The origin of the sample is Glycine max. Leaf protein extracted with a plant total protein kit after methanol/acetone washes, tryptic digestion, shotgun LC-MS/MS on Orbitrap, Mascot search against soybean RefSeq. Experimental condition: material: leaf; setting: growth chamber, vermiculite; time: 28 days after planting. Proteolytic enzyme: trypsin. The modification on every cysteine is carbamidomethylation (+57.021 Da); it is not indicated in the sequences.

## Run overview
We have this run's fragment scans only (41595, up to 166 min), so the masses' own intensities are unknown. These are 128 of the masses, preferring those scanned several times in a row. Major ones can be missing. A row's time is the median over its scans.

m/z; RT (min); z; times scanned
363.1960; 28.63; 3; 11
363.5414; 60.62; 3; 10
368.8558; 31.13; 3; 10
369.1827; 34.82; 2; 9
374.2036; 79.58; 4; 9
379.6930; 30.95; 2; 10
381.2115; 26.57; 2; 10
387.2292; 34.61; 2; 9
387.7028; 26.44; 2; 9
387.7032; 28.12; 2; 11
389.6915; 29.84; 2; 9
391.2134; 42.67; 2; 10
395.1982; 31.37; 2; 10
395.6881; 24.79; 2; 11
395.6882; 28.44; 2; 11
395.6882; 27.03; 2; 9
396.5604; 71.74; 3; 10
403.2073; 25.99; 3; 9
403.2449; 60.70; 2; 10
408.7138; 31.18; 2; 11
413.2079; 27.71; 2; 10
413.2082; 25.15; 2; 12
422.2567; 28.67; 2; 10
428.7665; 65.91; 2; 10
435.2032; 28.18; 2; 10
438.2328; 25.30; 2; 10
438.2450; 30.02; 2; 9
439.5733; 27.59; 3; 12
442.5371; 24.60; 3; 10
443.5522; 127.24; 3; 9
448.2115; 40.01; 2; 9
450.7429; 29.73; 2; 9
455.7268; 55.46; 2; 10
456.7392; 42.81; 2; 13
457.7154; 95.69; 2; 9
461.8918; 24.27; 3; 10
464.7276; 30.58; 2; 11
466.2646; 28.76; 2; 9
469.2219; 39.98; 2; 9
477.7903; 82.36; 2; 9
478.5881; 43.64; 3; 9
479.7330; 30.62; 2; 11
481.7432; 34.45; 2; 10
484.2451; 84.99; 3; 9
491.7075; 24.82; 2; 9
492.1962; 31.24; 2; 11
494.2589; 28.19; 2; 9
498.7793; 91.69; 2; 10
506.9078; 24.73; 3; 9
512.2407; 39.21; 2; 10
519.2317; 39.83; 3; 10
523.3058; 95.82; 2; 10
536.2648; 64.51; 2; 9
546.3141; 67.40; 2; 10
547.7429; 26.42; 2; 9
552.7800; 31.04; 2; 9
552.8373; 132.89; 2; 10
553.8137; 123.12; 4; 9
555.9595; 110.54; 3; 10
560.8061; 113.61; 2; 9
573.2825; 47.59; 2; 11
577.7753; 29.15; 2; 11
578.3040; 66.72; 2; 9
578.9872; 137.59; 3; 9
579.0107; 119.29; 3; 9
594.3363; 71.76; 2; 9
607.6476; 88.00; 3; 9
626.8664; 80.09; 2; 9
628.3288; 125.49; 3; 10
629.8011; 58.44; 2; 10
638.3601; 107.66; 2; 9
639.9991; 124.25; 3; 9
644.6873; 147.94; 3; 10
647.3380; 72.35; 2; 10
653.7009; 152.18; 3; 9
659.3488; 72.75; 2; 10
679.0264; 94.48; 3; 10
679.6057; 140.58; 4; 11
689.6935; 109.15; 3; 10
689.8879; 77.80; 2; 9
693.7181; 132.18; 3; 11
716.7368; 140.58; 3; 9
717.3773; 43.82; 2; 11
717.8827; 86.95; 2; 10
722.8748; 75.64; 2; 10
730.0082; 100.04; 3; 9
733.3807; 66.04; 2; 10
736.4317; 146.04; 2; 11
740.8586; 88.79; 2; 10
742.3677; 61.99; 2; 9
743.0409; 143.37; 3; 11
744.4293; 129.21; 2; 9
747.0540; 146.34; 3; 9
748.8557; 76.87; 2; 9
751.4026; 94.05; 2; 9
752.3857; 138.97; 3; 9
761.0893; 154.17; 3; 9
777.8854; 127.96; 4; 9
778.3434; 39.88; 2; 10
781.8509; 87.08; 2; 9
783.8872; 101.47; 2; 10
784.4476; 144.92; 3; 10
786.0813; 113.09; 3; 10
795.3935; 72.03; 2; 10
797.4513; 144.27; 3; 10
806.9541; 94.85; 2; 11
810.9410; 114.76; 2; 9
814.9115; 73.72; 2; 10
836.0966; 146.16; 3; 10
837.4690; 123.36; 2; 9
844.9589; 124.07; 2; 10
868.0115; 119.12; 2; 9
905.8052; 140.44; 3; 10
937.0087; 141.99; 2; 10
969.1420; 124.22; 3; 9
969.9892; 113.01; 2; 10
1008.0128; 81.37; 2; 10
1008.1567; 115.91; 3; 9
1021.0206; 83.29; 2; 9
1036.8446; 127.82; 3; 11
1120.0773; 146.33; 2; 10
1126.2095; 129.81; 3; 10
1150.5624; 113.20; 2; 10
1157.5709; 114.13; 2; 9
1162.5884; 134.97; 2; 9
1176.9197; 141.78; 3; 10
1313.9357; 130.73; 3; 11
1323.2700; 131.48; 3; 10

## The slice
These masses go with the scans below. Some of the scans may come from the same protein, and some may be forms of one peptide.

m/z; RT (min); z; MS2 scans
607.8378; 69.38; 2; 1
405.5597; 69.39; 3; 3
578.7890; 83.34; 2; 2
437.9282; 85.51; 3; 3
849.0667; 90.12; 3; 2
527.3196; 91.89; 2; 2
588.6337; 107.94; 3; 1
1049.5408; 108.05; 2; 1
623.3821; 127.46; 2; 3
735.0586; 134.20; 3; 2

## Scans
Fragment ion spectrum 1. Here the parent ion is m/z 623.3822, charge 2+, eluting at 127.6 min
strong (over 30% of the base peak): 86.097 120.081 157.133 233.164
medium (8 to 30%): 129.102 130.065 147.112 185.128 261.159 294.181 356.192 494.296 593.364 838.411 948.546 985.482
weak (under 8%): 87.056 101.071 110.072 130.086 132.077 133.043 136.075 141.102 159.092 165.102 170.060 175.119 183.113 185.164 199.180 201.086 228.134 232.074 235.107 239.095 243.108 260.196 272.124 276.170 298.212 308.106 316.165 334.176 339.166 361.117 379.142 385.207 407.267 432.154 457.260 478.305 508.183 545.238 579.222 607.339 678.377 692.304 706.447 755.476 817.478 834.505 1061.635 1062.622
Candidate: ALLNQIVSFIK 0.99
Interpreted peaks:
m/z 147.112: y1
m/z 260.196: y2
m/z 407.267: y3
m/z 494.296: y4
m/z 593.364: y5
m/z 706.447: y6
m/z 834.505: y7
m/z 948.546: y8
m/z 1061.635: y9
m/z 185.128: b2
m/z 298.212: b3
m/z 129.102: y1-H2O
m/z 130.086: y1-NH3
m/z 817.478: y7-NH3
m/z 157.133: a2
m/z 228.134: int. LN
m/z 235.107: int. SF
m/z 243.108: int. NQ
m/z 316.165: int. VSF-H2O
m/z 334.176: int. VSF
m/z 356.192: int. LNQ
m/z 86.097: imm(L/I)
m/z 87.056: imm(N)
m/z 101.071: imm(Q)
m/z 120.081: imm(F)
Another precursor seems to contribute: FLFCAEAIFK/2 at m/z 623.32, with b2 261.159, y2 294.181, y4 478.305, y6 678.377, y7 838.411, y8 985.482

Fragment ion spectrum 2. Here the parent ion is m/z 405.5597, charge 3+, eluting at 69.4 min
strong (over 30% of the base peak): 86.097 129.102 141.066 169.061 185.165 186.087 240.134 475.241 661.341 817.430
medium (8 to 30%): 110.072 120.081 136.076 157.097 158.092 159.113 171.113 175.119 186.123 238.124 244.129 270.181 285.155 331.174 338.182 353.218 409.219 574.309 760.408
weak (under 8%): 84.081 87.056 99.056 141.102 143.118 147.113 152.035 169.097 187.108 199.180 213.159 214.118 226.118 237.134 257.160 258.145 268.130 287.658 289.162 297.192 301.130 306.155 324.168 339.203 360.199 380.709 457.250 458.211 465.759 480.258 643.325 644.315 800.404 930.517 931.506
Candidate: ANVIGVSVHYR 0.99
Interpreted peaks:
m/z 175.119: y1
m/z 338.182: y2
m/z 475.241: y3
m/z 238.124: y3++
m/z 574.309: y4
m/z 287.658: y4++
m/z 661.341: y5
m/z 331.174: y5++
m/z 760.408: y6
m/z 380.709: y6++
m/z 817.430: y7
m/z 409.219: y7++
m/z 930.517: y8
m/z 465.759: y8++
m/z 186.087: b2
m/z 285.155: b3
m/z 458.211: y3-NH3
m/z 643.325: y5-H2O
m/z 644.315: y5-NH3
m/z 800.404: y7-NH3
m/z 457.250: y8-NH3++
m/z 169.061: b2-NH3
m/z 268.130: b3-NH3
m/z 158.092: a2
m/z 257.160: a3
m/z 129.102: int. GV-CO
m/z 143.118: int. IG-CO
m/z 157.097: int. GV
m/z 159.113: int. VS-CO
m/z 169.097: int. VS-H2O
m/z 171.113: int. IG
m/z 185.165: int. VI-CO
m/z 186.123: int. NV-CO
m/z 187.108: int. VS
m/z 213.159: int. VI
m/z 214.118: int. NV
m/z 226.118: int. GVS-H2O
m/z 237.134: int. VH
m/z 244.129: int. GVS
m/z 270.181: int. VIG
m/z 301.130: int. HY
m/z 306.155: int. SVH-H2O
m/z 324.168: int. SVH
m/z 86.097: imm(L/I)
m/z 87.056: imm(N)
m/z 110.072: imm(H)
m/z 136.076: imm(Y)

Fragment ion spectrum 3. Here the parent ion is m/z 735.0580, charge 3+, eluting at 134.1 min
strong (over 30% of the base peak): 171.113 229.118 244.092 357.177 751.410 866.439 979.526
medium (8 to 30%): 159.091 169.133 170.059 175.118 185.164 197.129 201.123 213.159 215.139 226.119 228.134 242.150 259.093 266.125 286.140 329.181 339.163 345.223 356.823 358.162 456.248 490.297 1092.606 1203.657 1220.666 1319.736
Candidate: GIAGDLVEEVQLIDNFTNKK 0.90
Interpreted peaks:
m/z 490.297: y4
m/z 751.410: y6
m/z 866.439: y7
m/z 979.526: y8
m/z 1092.606: y9
m/z 1220.666: y10
m/z 1319.736: y11
m/z 171.113: b2
m/z 242.150: b3
m/z 185.164: int. LV-CO
m/z 201.123: int. DL-CO
m/z 213.159: int. LV
m/z 228.134: int. VQ
m/z 229.118: int. DL
m/z 244.092: int. AGD
m/z 259.093: int. EE
m/z 286.140: int. GDL
m/z 357.177: int. EVQ
m/z 358.162: int. VEE
m/z 456.248: int. LIDN

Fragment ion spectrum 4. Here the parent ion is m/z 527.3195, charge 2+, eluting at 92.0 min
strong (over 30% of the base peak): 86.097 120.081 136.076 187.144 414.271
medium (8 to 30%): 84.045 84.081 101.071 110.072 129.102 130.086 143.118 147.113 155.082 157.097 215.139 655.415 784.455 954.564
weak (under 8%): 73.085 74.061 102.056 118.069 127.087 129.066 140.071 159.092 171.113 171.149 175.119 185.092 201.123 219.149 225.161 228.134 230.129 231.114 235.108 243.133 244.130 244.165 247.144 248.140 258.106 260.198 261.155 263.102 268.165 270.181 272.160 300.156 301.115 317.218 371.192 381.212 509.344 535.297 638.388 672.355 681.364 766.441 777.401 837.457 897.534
Candidate: VGLEQLPGLK 0.99
Interpreted peaks:
m/z 147.113: y1
m/z 260.198: y2
m/z 317.218: y3
m/z 414.271: y4
m/z 655.415: y6
m/z 784.455: y7
m/z 897.534: y8
m/z 954.564: y9
m/z 157.097: b2
m/z 270.181: b3
m/z 130.086: y1-NH3
m/z 638.388: y6-NH3
m/z 766.441: y7-H2O
m/z 381.212: b4-H2O
m/z 129.102: a2
m/z 127.087: int. PG-CO
m/z 143.118: int. GL-CO
m/z 155.082: int. PG
m/z 171.113: int. GL
m/z 215.139: int. LE-CO
m/z 243.133: int. LE
m/z 258.106: int. EQ
m/z 268.165: int. LPG
m/z 300.156: int. GLE
m/z 371.192: int. LEQ
m/z 84.045: imm(E-H2O)
m/z 84.081: imm(K-NH3)
m/z 86.097: imm(L/I)
m/z 101.071: imm(Q)
m/z 102.056: imm(E)

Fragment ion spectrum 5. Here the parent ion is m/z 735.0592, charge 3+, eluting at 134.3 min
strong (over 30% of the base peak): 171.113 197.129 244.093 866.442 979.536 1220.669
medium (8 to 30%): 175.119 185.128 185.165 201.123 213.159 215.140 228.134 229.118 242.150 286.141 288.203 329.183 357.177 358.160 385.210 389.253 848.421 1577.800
Same precursor as scan 3 and at about the same time. The peaks in common include that scan's b2, b3, y7, y8 and y10.
Candidate: GIAGDLVEEVQLIDNFTNKK 0.90
Interpreted peaks:
m/z 389.253: y3
m/z 866.442: y7
m/z 979.536: y8
m/z 1220.669: y10
m/z 1577.800: y13
m/z 171.113: b2
m/z 242.150: b3
m/z 848.421: y7-H2O
m/z 185.128: int. IA
m/z 185.165: int. LV-CO
m/z 201.123: int. DL-CO
m/z 213.159: int. LV
m/z 228.134: int. VQ
m/z 229.118: int. DL
m/z 244.093: int. AGD
m/z 286.141: int. GDL
m/z 357.177: int. EVQ
m/z 358.160: int. VEE
m/z 385.210: int. GDLV

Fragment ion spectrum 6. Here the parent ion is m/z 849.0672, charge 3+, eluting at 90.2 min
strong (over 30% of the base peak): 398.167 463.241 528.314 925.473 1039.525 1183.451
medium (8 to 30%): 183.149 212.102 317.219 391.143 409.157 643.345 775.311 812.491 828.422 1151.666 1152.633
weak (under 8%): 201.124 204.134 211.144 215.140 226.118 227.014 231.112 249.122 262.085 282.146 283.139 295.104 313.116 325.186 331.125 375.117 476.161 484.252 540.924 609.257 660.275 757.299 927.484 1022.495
Candidate: FTCPTTTGSDDPIINPGQDPNLGK 0.90
Interpreted peaks:
m/z 204.134: y2
m/z 317.219: y3
m/z 528.314: y5
m/z 643.345: y6
m/z 828.422: y8
m/z 925.473: y9
m/z 463.241: y9++
m/z 1039.525: y10
m/z 249.122: b2
m/z 409.157: b3
m/z 1183.451: b11
m/z 1022.495: y10-NH3
m/z 231.112: b2-H2O
m/z 391.143: b3-H2O
m/z 183.149: int. PI-CO
m/z 211.144: int. PI
m/z 212.102: int. NP
m/z 262.085: int. TC
m/z 283.139: int. PGQ
m/z 325.186: int. INP
m/z 375.117: int. GSDD
m/z 398.167: int. PGQD

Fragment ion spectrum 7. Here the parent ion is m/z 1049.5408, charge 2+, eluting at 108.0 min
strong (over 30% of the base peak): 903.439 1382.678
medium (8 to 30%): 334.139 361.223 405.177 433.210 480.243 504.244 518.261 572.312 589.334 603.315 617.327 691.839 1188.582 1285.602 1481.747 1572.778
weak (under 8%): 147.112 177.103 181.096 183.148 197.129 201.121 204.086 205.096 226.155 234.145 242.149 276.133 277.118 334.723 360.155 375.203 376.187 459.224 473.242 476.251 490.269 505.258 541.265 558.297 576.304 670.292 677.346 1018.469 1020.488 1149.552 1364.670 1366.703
Candidate: LAGFEVVPPGLDPETNVESK 0.99
Interpreted peaks:
m/z 147.112: y1
m/z 234.145: y2
m/z 576.304: y5
m/z 677.346: y6
m/z 903.439: y8
m/z 1018.469: y9
m/z 1188.582: y11
m/z 1382.678: y13
m/z 691.839: y13++
m/z 1481.747: y14
m/z 242.149: b3
m/z 518.261: b5
m/z 617.327: b6
m/z 1364.670: y13-H2O
m/z 589.334: a6
m/z 177.103: int. GF-CO
m/z 197.129: int. VP
m/z 205.096: int. GF
m/z 276.133: int. AGF
m/z 277.118: int. FE
m/z 334.139: int. GFE
m/z 376.187: int. FEV
m/z 405.177: int. AGFE
m/z 433.210: int. GFEV
m/z 480.243: int. PPGLD
m/z 541.265: int. PETNV

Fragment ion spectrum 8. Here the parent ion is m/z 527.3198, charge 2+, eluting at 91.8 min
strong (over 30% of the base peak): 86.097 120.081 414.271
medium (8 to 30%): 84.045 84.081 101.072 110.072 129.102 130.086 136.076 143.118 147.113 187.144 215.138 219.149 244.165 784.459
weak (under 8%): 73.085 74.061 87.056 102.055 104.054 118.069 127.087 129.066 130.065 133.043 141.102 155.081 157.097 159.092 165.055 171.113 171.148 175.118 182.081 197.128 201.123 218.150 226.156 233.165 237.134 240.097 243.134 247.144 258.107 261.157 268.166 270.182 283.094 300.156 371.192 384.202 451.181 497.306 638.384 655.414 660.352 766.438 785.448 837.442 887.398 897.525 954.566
The same precursor as scan 4 and at about the same time. Recurring here: that scan's b2, b3, y1, y4, y6, y7 and y9.
Candidate: VGLEQLPGLK 0.99
Interpreted peaks:
m/z 147.113: y1
m/z 414.271: y4
m/z 655.414: y6
m/z 784.459: y7
m/z 954.566: y9
m/z 157.097: b2
m/z 270.182: b3
m/z 130.086: y1-NH3
m/z 638.384: y6-NH3
m/z 766.438: y7-H2O
m/z 129.102: a2
m/z 268.166: int. LPG
m/z 300.156: int. GLE
m/z 371.192: int. LEQ
m/z 84.045: imm(E-H2O)
m/z 84.081: imm(K-NH3)
m/z 86.097: imm(L/I)
m/z 101.072: imm(Q)
m/z 102.055: imm(E)

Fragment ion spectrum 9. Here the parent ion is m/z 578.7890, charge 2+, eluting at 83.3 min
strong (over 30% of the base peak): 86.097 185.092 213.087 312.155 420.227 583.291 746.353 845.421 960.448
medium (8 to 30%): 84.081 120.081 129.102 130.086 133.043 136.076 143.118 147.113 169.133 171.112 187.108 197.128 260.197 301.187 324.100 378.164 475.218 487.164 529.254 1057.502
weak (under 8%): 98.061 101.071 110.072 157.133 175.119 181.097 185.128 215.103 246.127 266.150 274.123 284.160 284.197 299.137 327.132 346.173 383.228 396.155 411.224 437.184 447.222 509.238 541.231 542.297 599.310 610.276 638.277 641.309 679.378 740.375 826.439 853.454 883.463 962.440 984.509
Candidate: VPDVYYCLK 0.99
Interpreted peaks:
m/z 147.113: y1
m/z 260.197: y2
m/z 420.227: y3
m/z 583.291: y4
m/z 746.353: y5
m/z 845.421: y6
m/z 960.448: y7
m/z 1057.502: y8
m/z 529.254: y8++
m/z 197.128: b2
m/z 312.155: b3
m/z 411.224: b4
m/z 129.102: y1-H2O
m/z 130.086: y1-NH3
m/z 169.133: a2
m/z 284.160: a3
m/z 383.228: a4
m/z 185.092: int. PD-CO
m/z 187.108: int. DV-CO
m/z 213.087: int. PD
m/z 215.103: int. DV
m/z 246.127: int. CL-CO
m/z 274.123: int. CL
m/z 299.137: int. YY-CO
m/z 324.100: int. YC
m/z 327.132: int. YY
m/z 378.164: int. DVY
m/z 437.184: int. YCL
m/z 475.218: int. PDVY
m/z 487.164: int. YYC
m/z 541.231: int. DVYY
m/z 638.277: int. PDVYY
m/z 84.081: imm(K-NH3)
m/z 86.097: imm(L/I)
m/z 133.043: imm(C(cam))
m/z 136.076: imm(Y)

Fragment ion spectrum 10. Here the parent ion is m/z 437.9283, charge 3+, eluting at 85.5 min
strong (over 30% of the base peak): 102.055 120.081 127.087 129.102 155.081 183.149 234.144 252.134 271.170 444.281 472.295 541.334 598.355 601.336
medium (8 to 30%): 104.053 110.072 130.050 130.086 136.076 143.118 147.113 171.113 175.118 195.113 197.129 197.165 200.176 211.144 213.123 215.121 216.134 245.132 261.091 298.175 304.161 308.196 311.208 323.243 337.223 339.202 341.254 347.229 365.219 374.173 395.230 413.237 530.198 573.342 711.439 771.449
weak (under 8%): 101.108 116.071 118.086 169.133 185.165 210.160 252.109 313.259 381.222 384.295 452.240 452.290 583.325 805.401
Candidate: KVLMELGPPISK 0.99
Interpreted peaks:
m/z 147.113: y1
m/z 234.144: y2
m/z 347.229: y3
m/z 444.281: y4
m/z 541.334: y5
m/z 271.170: y5++
m/z 598.355: y6
m/z 711.439: y7
m/z 395.230: y11+++
m/z 341.254: b3
m/z 472.295: b4
m/z 601.336: b5
m/z 771.449: b7
m/z 129.102: y1-H2O
m/z 130.086: y1-NH3
m/z 216.134: y2-H2O
m/z 210.160: b2-H2O
m/z 211.144: b2-NH3
m/z 323.243: b3-H2O
m/z 101.108: a1
m/z 200.176: a2
m/z 313.259: a3
m/z 573.342: a5
m/z 127.087: int. GP-CO
m/z 143.118: int. LG-CO
m/z 155.081: int. GP
m/z 171.113: int. LG
m/z 195.113: int. PP
m/z 245.132: int. LM
m/z 252.134: int. GPP
m/z 261.091: int. ME
m/z 298.175: int. PIS
m/z 308.196: int. PPI
m/z 365.219: int. LGPP
m/z 374.173: int. LME
m/z 102.055: imm(E)
m/z 104.053: imm(M)

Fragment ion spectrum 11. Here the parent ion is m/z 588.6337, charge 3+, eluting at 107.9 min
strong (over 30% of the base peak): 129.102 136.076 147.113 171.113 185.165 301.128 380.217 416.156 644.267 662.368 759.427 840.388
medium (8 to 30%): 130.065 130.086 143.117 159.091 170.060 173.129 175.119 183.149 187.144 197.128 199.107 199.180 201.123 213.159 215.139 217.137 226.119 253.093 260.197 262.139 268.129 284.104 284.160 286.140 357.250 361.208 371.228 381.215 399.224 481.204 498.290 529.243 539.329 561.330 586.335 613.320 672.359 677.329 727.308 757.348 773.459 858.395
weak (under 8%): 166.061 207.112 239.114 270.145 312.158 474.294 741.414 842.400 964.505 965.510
Candidate: YHDIDLTFPTSLVDK 0.99
Interpreted peaks:
m/z 147.113: y1
m/z 262.139: y2
m/z 361.208: y3
m/z 474.294: y4
m/z 561.330: y5
m/z 662.368: y6
m/z 759.427: y7
m/z 380.217: y7++
m/z 301.128: b2
m/z 416.156: b3
m/z 529.243: b4
m/z 644.267: b5
m/z 757.348: b6
m/z 858.395: b7
m/z 129.102: y1-H2O
m/z 130.086: y1-NH3
m/z 741.414: y7-H2O
m/z 840.388: b7-H2O
m/z 171.113: int. PT-CO
m/z 173.129: int. SL-CO
m/z 185.165: int. LV-CO
m/z 187.144: int. LT-CO
m/z 197.128: int. LT-H2O
m/z 199.107: int. PT
m/z 201.123: int. SL
m/z 213.159: int. LV
m/z 215.139: int. LT
m/z 253.093: int. HD
m/z 268.129: int. PTS-H2O
m/z 286.140: int. PTS
m/z 399.224: int. PTSL
m/z 481.204: int. HDID
m/z 498.290: int. PTSLV
m/z 613.320: int. PTSLVD
m/z 136.076: imm(Y)

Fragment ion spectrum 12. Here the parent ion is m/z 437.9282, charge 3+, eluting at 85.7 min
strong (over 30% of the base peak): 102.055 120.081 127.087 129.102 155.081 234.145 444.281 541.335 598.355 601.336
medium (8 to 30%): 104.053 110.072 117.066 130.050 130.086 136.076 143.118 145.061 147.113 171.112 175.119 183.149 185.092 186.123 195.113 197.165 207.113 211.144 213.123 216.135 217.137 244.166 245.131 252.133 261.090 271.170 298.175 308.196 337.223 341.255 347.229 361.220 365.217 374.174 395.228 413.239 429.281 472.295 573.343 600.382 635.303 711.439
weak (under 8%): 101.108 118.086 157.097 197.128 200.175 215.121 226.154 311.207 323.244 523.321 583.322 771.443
Same precursor as scan 10 and at about the same time. Recurring here: scan 10's y2, y3, y4, y5, y5++, y6, y7 and y11+++.
Candidate: KVLMELGPPISK 0.99
Interpreted peaks:
m/z 147.113: y1
m/z 234.145: y2
m/z 347.229: y3
m/z 444.281: y4
m/z 541.335: y5
m/z 271.170: y5++
m/z 598.355: y6
m/z 711.439: y7
m/z 395.228: y11+++
m/z 341.255: b3
m/z 472.295: b4
m/z 601.336: b5
m/z 771.443: b7
m/z 129.102: y1-H2O
m/z 130.086: y1-NH3
m/z 216.135: y2-H2O
m/z 523.321: y5-H2O
m/z 211.144: b2-NH3
m/z 323.244: b3-H2O
m/z 583.322: b5-H2O
m/z 101.108: a1
m/z 200.175: a2
m/z 573.343: a5
m/z 127.087: int. GP-CO
m/z 143.118: int. LG-CO
m/z 155.081: int. GP
m/z 171.112: int. LG
m/z 195.113: int. PP
m/z 217.137: int. LM-CO
m/z 245.131: int. LM
m/z 252.133: int. GPP
m/z 261.090: int. ME
m/z 298.175: int. PIS
m/z 308.196: int. PPI
m/z 365.217: int. LGPP
m/z 374.174: int. LME
m/z 102.055: imm(E)
m/z 104.053: imm(M)

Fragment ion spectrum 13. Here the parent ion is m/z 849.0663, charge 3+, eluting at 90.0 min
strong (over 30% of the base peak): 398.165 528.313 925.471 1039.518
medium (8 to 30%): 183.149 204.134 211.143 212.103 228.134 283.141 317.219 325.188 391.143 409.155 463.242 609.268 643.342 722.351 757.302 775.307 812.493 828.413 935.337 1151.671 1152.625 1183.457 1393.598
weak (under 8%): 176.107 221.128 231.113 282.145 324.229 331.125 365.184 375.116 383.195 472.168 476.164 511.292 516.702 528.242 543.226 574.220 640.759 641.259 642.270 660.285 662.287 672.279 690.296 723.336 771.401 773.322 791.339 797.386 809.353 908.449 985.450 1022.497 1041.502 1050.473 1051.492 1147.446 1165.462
The same precursor as scan 6 and at about the same time. Shared peaks include scan 6's b11, y2, y3, y5, y6, y9, y9++ and y10.
Candidate: FTCPTTTGSDDPIINPGQDPNLGK 0.99
Interpreted peaks:
m/z 204.134: y2
m/z 317.219: y3
m/z 528.313: y5
m/z 643.342: y6
m/z 771.401: y7
m/z 925.471: y9
m/z 463.242: y9++
m/z 1039.518: y10
m/z 409.155: b3
m/z 809.353: b7
m/z 1183.457: b11
m/z 1393.598: b13
m/z 511.292: y5-NH3
m/z 908.449: y9-NH3
m/z 1022.497: y10-NH3
m/z 231.113: b2-H2O
m/z 391.143: b3-H2O
m/z 690.296: b6-H2O
m/z 791.339: b7-H2O
m/z 221.128: a2
m/z 183.149: int. PI-CO
m/z 211.143: int. PI
m/z 212.103: int. NP
m/z 228.134: int. IN
m/z 283.141: int. PGQ
m/z 324.229: int. PII
m/z 325.188: int. INP
m/z 375.116: int. GSDD
m/z 398.165: int. PGQD

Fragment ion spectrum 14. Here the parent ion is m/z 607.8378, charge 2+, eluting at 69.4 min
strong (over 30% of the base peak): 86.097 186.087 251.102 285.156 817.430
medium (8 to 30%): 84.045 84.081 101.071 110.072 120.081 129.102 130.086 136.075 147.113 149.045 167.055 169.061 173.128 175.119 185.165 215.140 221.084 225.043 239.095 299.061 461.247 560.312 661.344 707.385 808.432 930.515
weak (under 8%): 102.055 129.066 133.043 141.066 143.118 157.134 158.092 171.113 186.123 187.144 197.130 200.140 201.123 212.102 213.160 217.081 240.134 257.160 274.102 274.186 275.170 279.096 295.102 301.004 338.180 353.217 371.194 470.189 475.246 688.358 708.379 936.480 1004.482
Same neutral mass as scan 2, at another charge and at about the same time. Shared peaks include that scan's b2, b3, y1, y2, y3, y5, y7 and y8.
Candidate: ANVIGVSVHYR 0.99
Interpreted peaks:
m/z 175.119: y1
m/z 338.180: y2
m/z 475.246: y3
m/z 661.344: y5
m/z 817.430: y7
m/z 930.515: y8
m/z 186.087: b2
m/z 285.156: b3
m/z 169.061: b2-NH3
m/z 158.092: a2
m/z 257.160: a3
m/z 143.118: int. IG-CO
m/z 171.113: int. IG
m/z 185.165: int. VI-CO
m/z 213.160: int. VI
m/z 86.097: imm(L/I)
m/z 110.072: imm(H)
m/z 136.075: imm(Y)

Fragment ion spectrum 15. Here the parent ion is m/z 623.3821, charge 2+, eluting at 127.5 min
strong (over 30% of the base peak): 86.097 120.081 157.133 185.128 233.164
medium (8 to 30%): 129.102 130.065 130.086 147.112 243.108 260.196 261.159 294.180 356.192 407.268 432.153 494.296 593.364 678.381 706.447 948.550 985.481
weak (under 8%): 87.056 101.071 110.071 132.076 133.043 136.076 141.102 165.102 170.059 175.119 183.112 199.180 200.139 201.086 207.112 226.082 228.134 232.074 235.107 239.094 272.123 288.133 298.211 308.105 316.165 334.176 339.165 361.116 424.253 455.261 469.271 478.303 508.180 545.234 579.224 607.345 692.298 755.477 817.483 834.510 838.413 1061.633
The same precursor as scan 1 and at about the same time. The peaks in common include that scan's y2, y3, y4, y5, y6, y7, y8 and y9.
Candidate: ALLNQIVSFIK 0.99
Interpreted peaks:
m/z 147.112: y1
m/z 260.196: y2
m/z 407.268: y3
m/z 494.296: y4
m/z 593.364: y5
m/z 706.447: y6
m/z 834.510: y7
m/z 948.550: y8
m/z 1061.633: y9
m/z 185.128: b2
m/z 298.211: b3
m/z 129.102: y1-H2O
m/z 130.086: y1-NH3
m/z 817.483: y7-NH3
m/z 157.133: a2
m/z 200.139: int. LN-CO
m/z 207.112: int. SF-CO
m/z 228.134: int. LN
m/z 235.107: int. SF
m/z 243.108: int. NQ
m/z 316.165: int. VSF-H2O
m/z 334.176: int. VSF
m/z 356.192: int. LNQ
m/z 455.261: int. NQIV
m/z 86.097: imm(L/I)
m/z 87.056: imm(N)
m/z 101.071: imm(Q)
m/z 120.081: imm(F)
Another precursor seems to contribute: FLFCAEAIFK/2 at m/z 623.32, with b2 261.159, y2 294.180, y4 478.303, y5 607.345, y6 678.381, y7 838.413, y8 985.481

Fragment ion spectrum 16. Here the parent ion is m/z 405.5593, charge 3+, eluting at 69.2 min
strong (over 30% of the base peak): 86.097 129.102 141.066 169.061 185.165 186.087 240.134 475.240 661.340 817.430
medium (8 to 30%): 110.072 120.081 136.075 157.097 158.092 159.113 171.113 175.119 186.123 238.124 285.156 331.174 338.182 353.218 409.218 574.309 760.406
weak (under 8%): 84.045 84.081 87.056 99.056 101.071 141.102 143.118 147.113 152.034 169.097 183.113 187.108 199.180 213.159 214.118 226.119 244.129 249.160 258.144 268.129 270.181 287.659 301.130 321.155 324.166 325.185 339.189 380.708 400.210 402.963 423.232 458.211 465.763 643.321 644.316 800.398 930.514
The same precursor as scan 2 and at about the same time. The peaks in common include that scan's y5, y5++, y6, y6++, y7, y7++, y8 and y8++.
Candidate: ANVIGVSVHYR 0.99
Interpreted peaks:
m/z 175.119: y1
m/z 338.182: y2
m/z 475.240: y3
m/z 238.124: y3++
m/z 574.309: y4
m/z 287.659: y4++
m/z 661.340: y5
m/z 331.174: y5++
m/z 760.406: y6
m/z 380.708: y6++
m/z 817.430: y7
m/z 409.218: y7++
m/z 930.514: y8
m/z 465.763: y8++
m/z 186.087: b2
m/z 285.156: b3
m/z 321.155: y2-NH3
m/z 458.211: y3-NH3
m/z 644.316: y5-NH3
m/z 800.398: y7-NH3
m/z 400.210: y7-H2O++
m/z 169.061: b2-NH3
m/z 268.129: b3-NH3
m/z 158.092: a2
m/z 129.102: int. GV-CO
m/z 143.118: int. IG-CO
m/z 157.097: int. GV
m/z 159.113: int. VS-CO
m/z 169.097: int. VS-H2O
m/z 171.113: int. IG
m/z 185.165: int. VI-CO
m/z 186.123: int. NV-CO
m/z 187.108: int. VS
m/z 213.159: int. VI
m/z 214.118: int. NV
m/z 226.119: int. GVS-H2O
m/z 244.129: int. GVS
m/z 270.181: int. VIG
m/z 301.130: int. HY
m/z 324.166: int. SVH
m/z 423.232: int. VSVH
m/z 86.097: imm(L/I)
m/z 87.056: imm(N)
m/z 110.072: imm(H)
m/z 136.075: imm(Y)

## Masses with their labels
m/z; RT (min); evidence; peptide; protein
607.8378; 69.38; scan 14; ANVIGVSVHYR; Alpha/beta hydrolase fold-3 domain-containing protein (I1KLY3)
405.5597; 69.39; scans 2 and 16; ANVIGVSVHYR; Alpha/beta hydrolase fold-3 domain-containing protein (I1KLY3)
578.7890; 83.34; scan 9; VPDVYYCLK; a variant or close relative of ALAAT2
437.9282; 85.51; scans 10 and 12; KVLMELGPPISK; a variant or close relative of ALAAT2
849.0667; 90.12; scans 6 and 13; FTCPTTTGSDDPIINPGQDPNLGK; Alpha/beta hydrolase fold-3 domain-containing protein (I1KLY3)
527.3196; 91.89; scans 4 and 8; VGLEQLPGLK; Alpha/beta hydrolase fold-3 domain-containing protein (I1KLY3)
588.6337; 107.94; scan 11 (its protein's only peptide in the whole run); YHDIDLTFPTSLVDK; ALMT26 (rests on one peptide)
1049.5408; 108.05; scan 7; LAGFEVVPPGLDPETNVESK; Alpha/beta hydrolase fold-3 domain-containing protein (I1KLY3)
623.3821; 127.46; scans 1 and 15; ALLNQIVSFIK; Alpha/beta hydrolase fold-3 domain-containing protein (I1KLY3)
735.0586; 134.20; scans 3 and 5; GIAGDLVEEVQLIDNFTNKK; phenylalanine--tRNA ligase (I1JDN2)

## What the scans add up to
- Scans 1, 2, 4, 6, 7, 8, 13, 14, 15 and 16: 5 peptides of Alpha/beta hydrolase fold-3 domain-containing protein (GLYMA_07G211100, I1KLY3). These scans cover residues 30-49, 108-118, 180-189, 225-248 and 308-318 of its 318 residues.
- Scans 9, 10 and 12: 2 peptides of Aminotransferase class I/classII large domain-containing protein (ALAAT2, I1J547) or of its close relatives.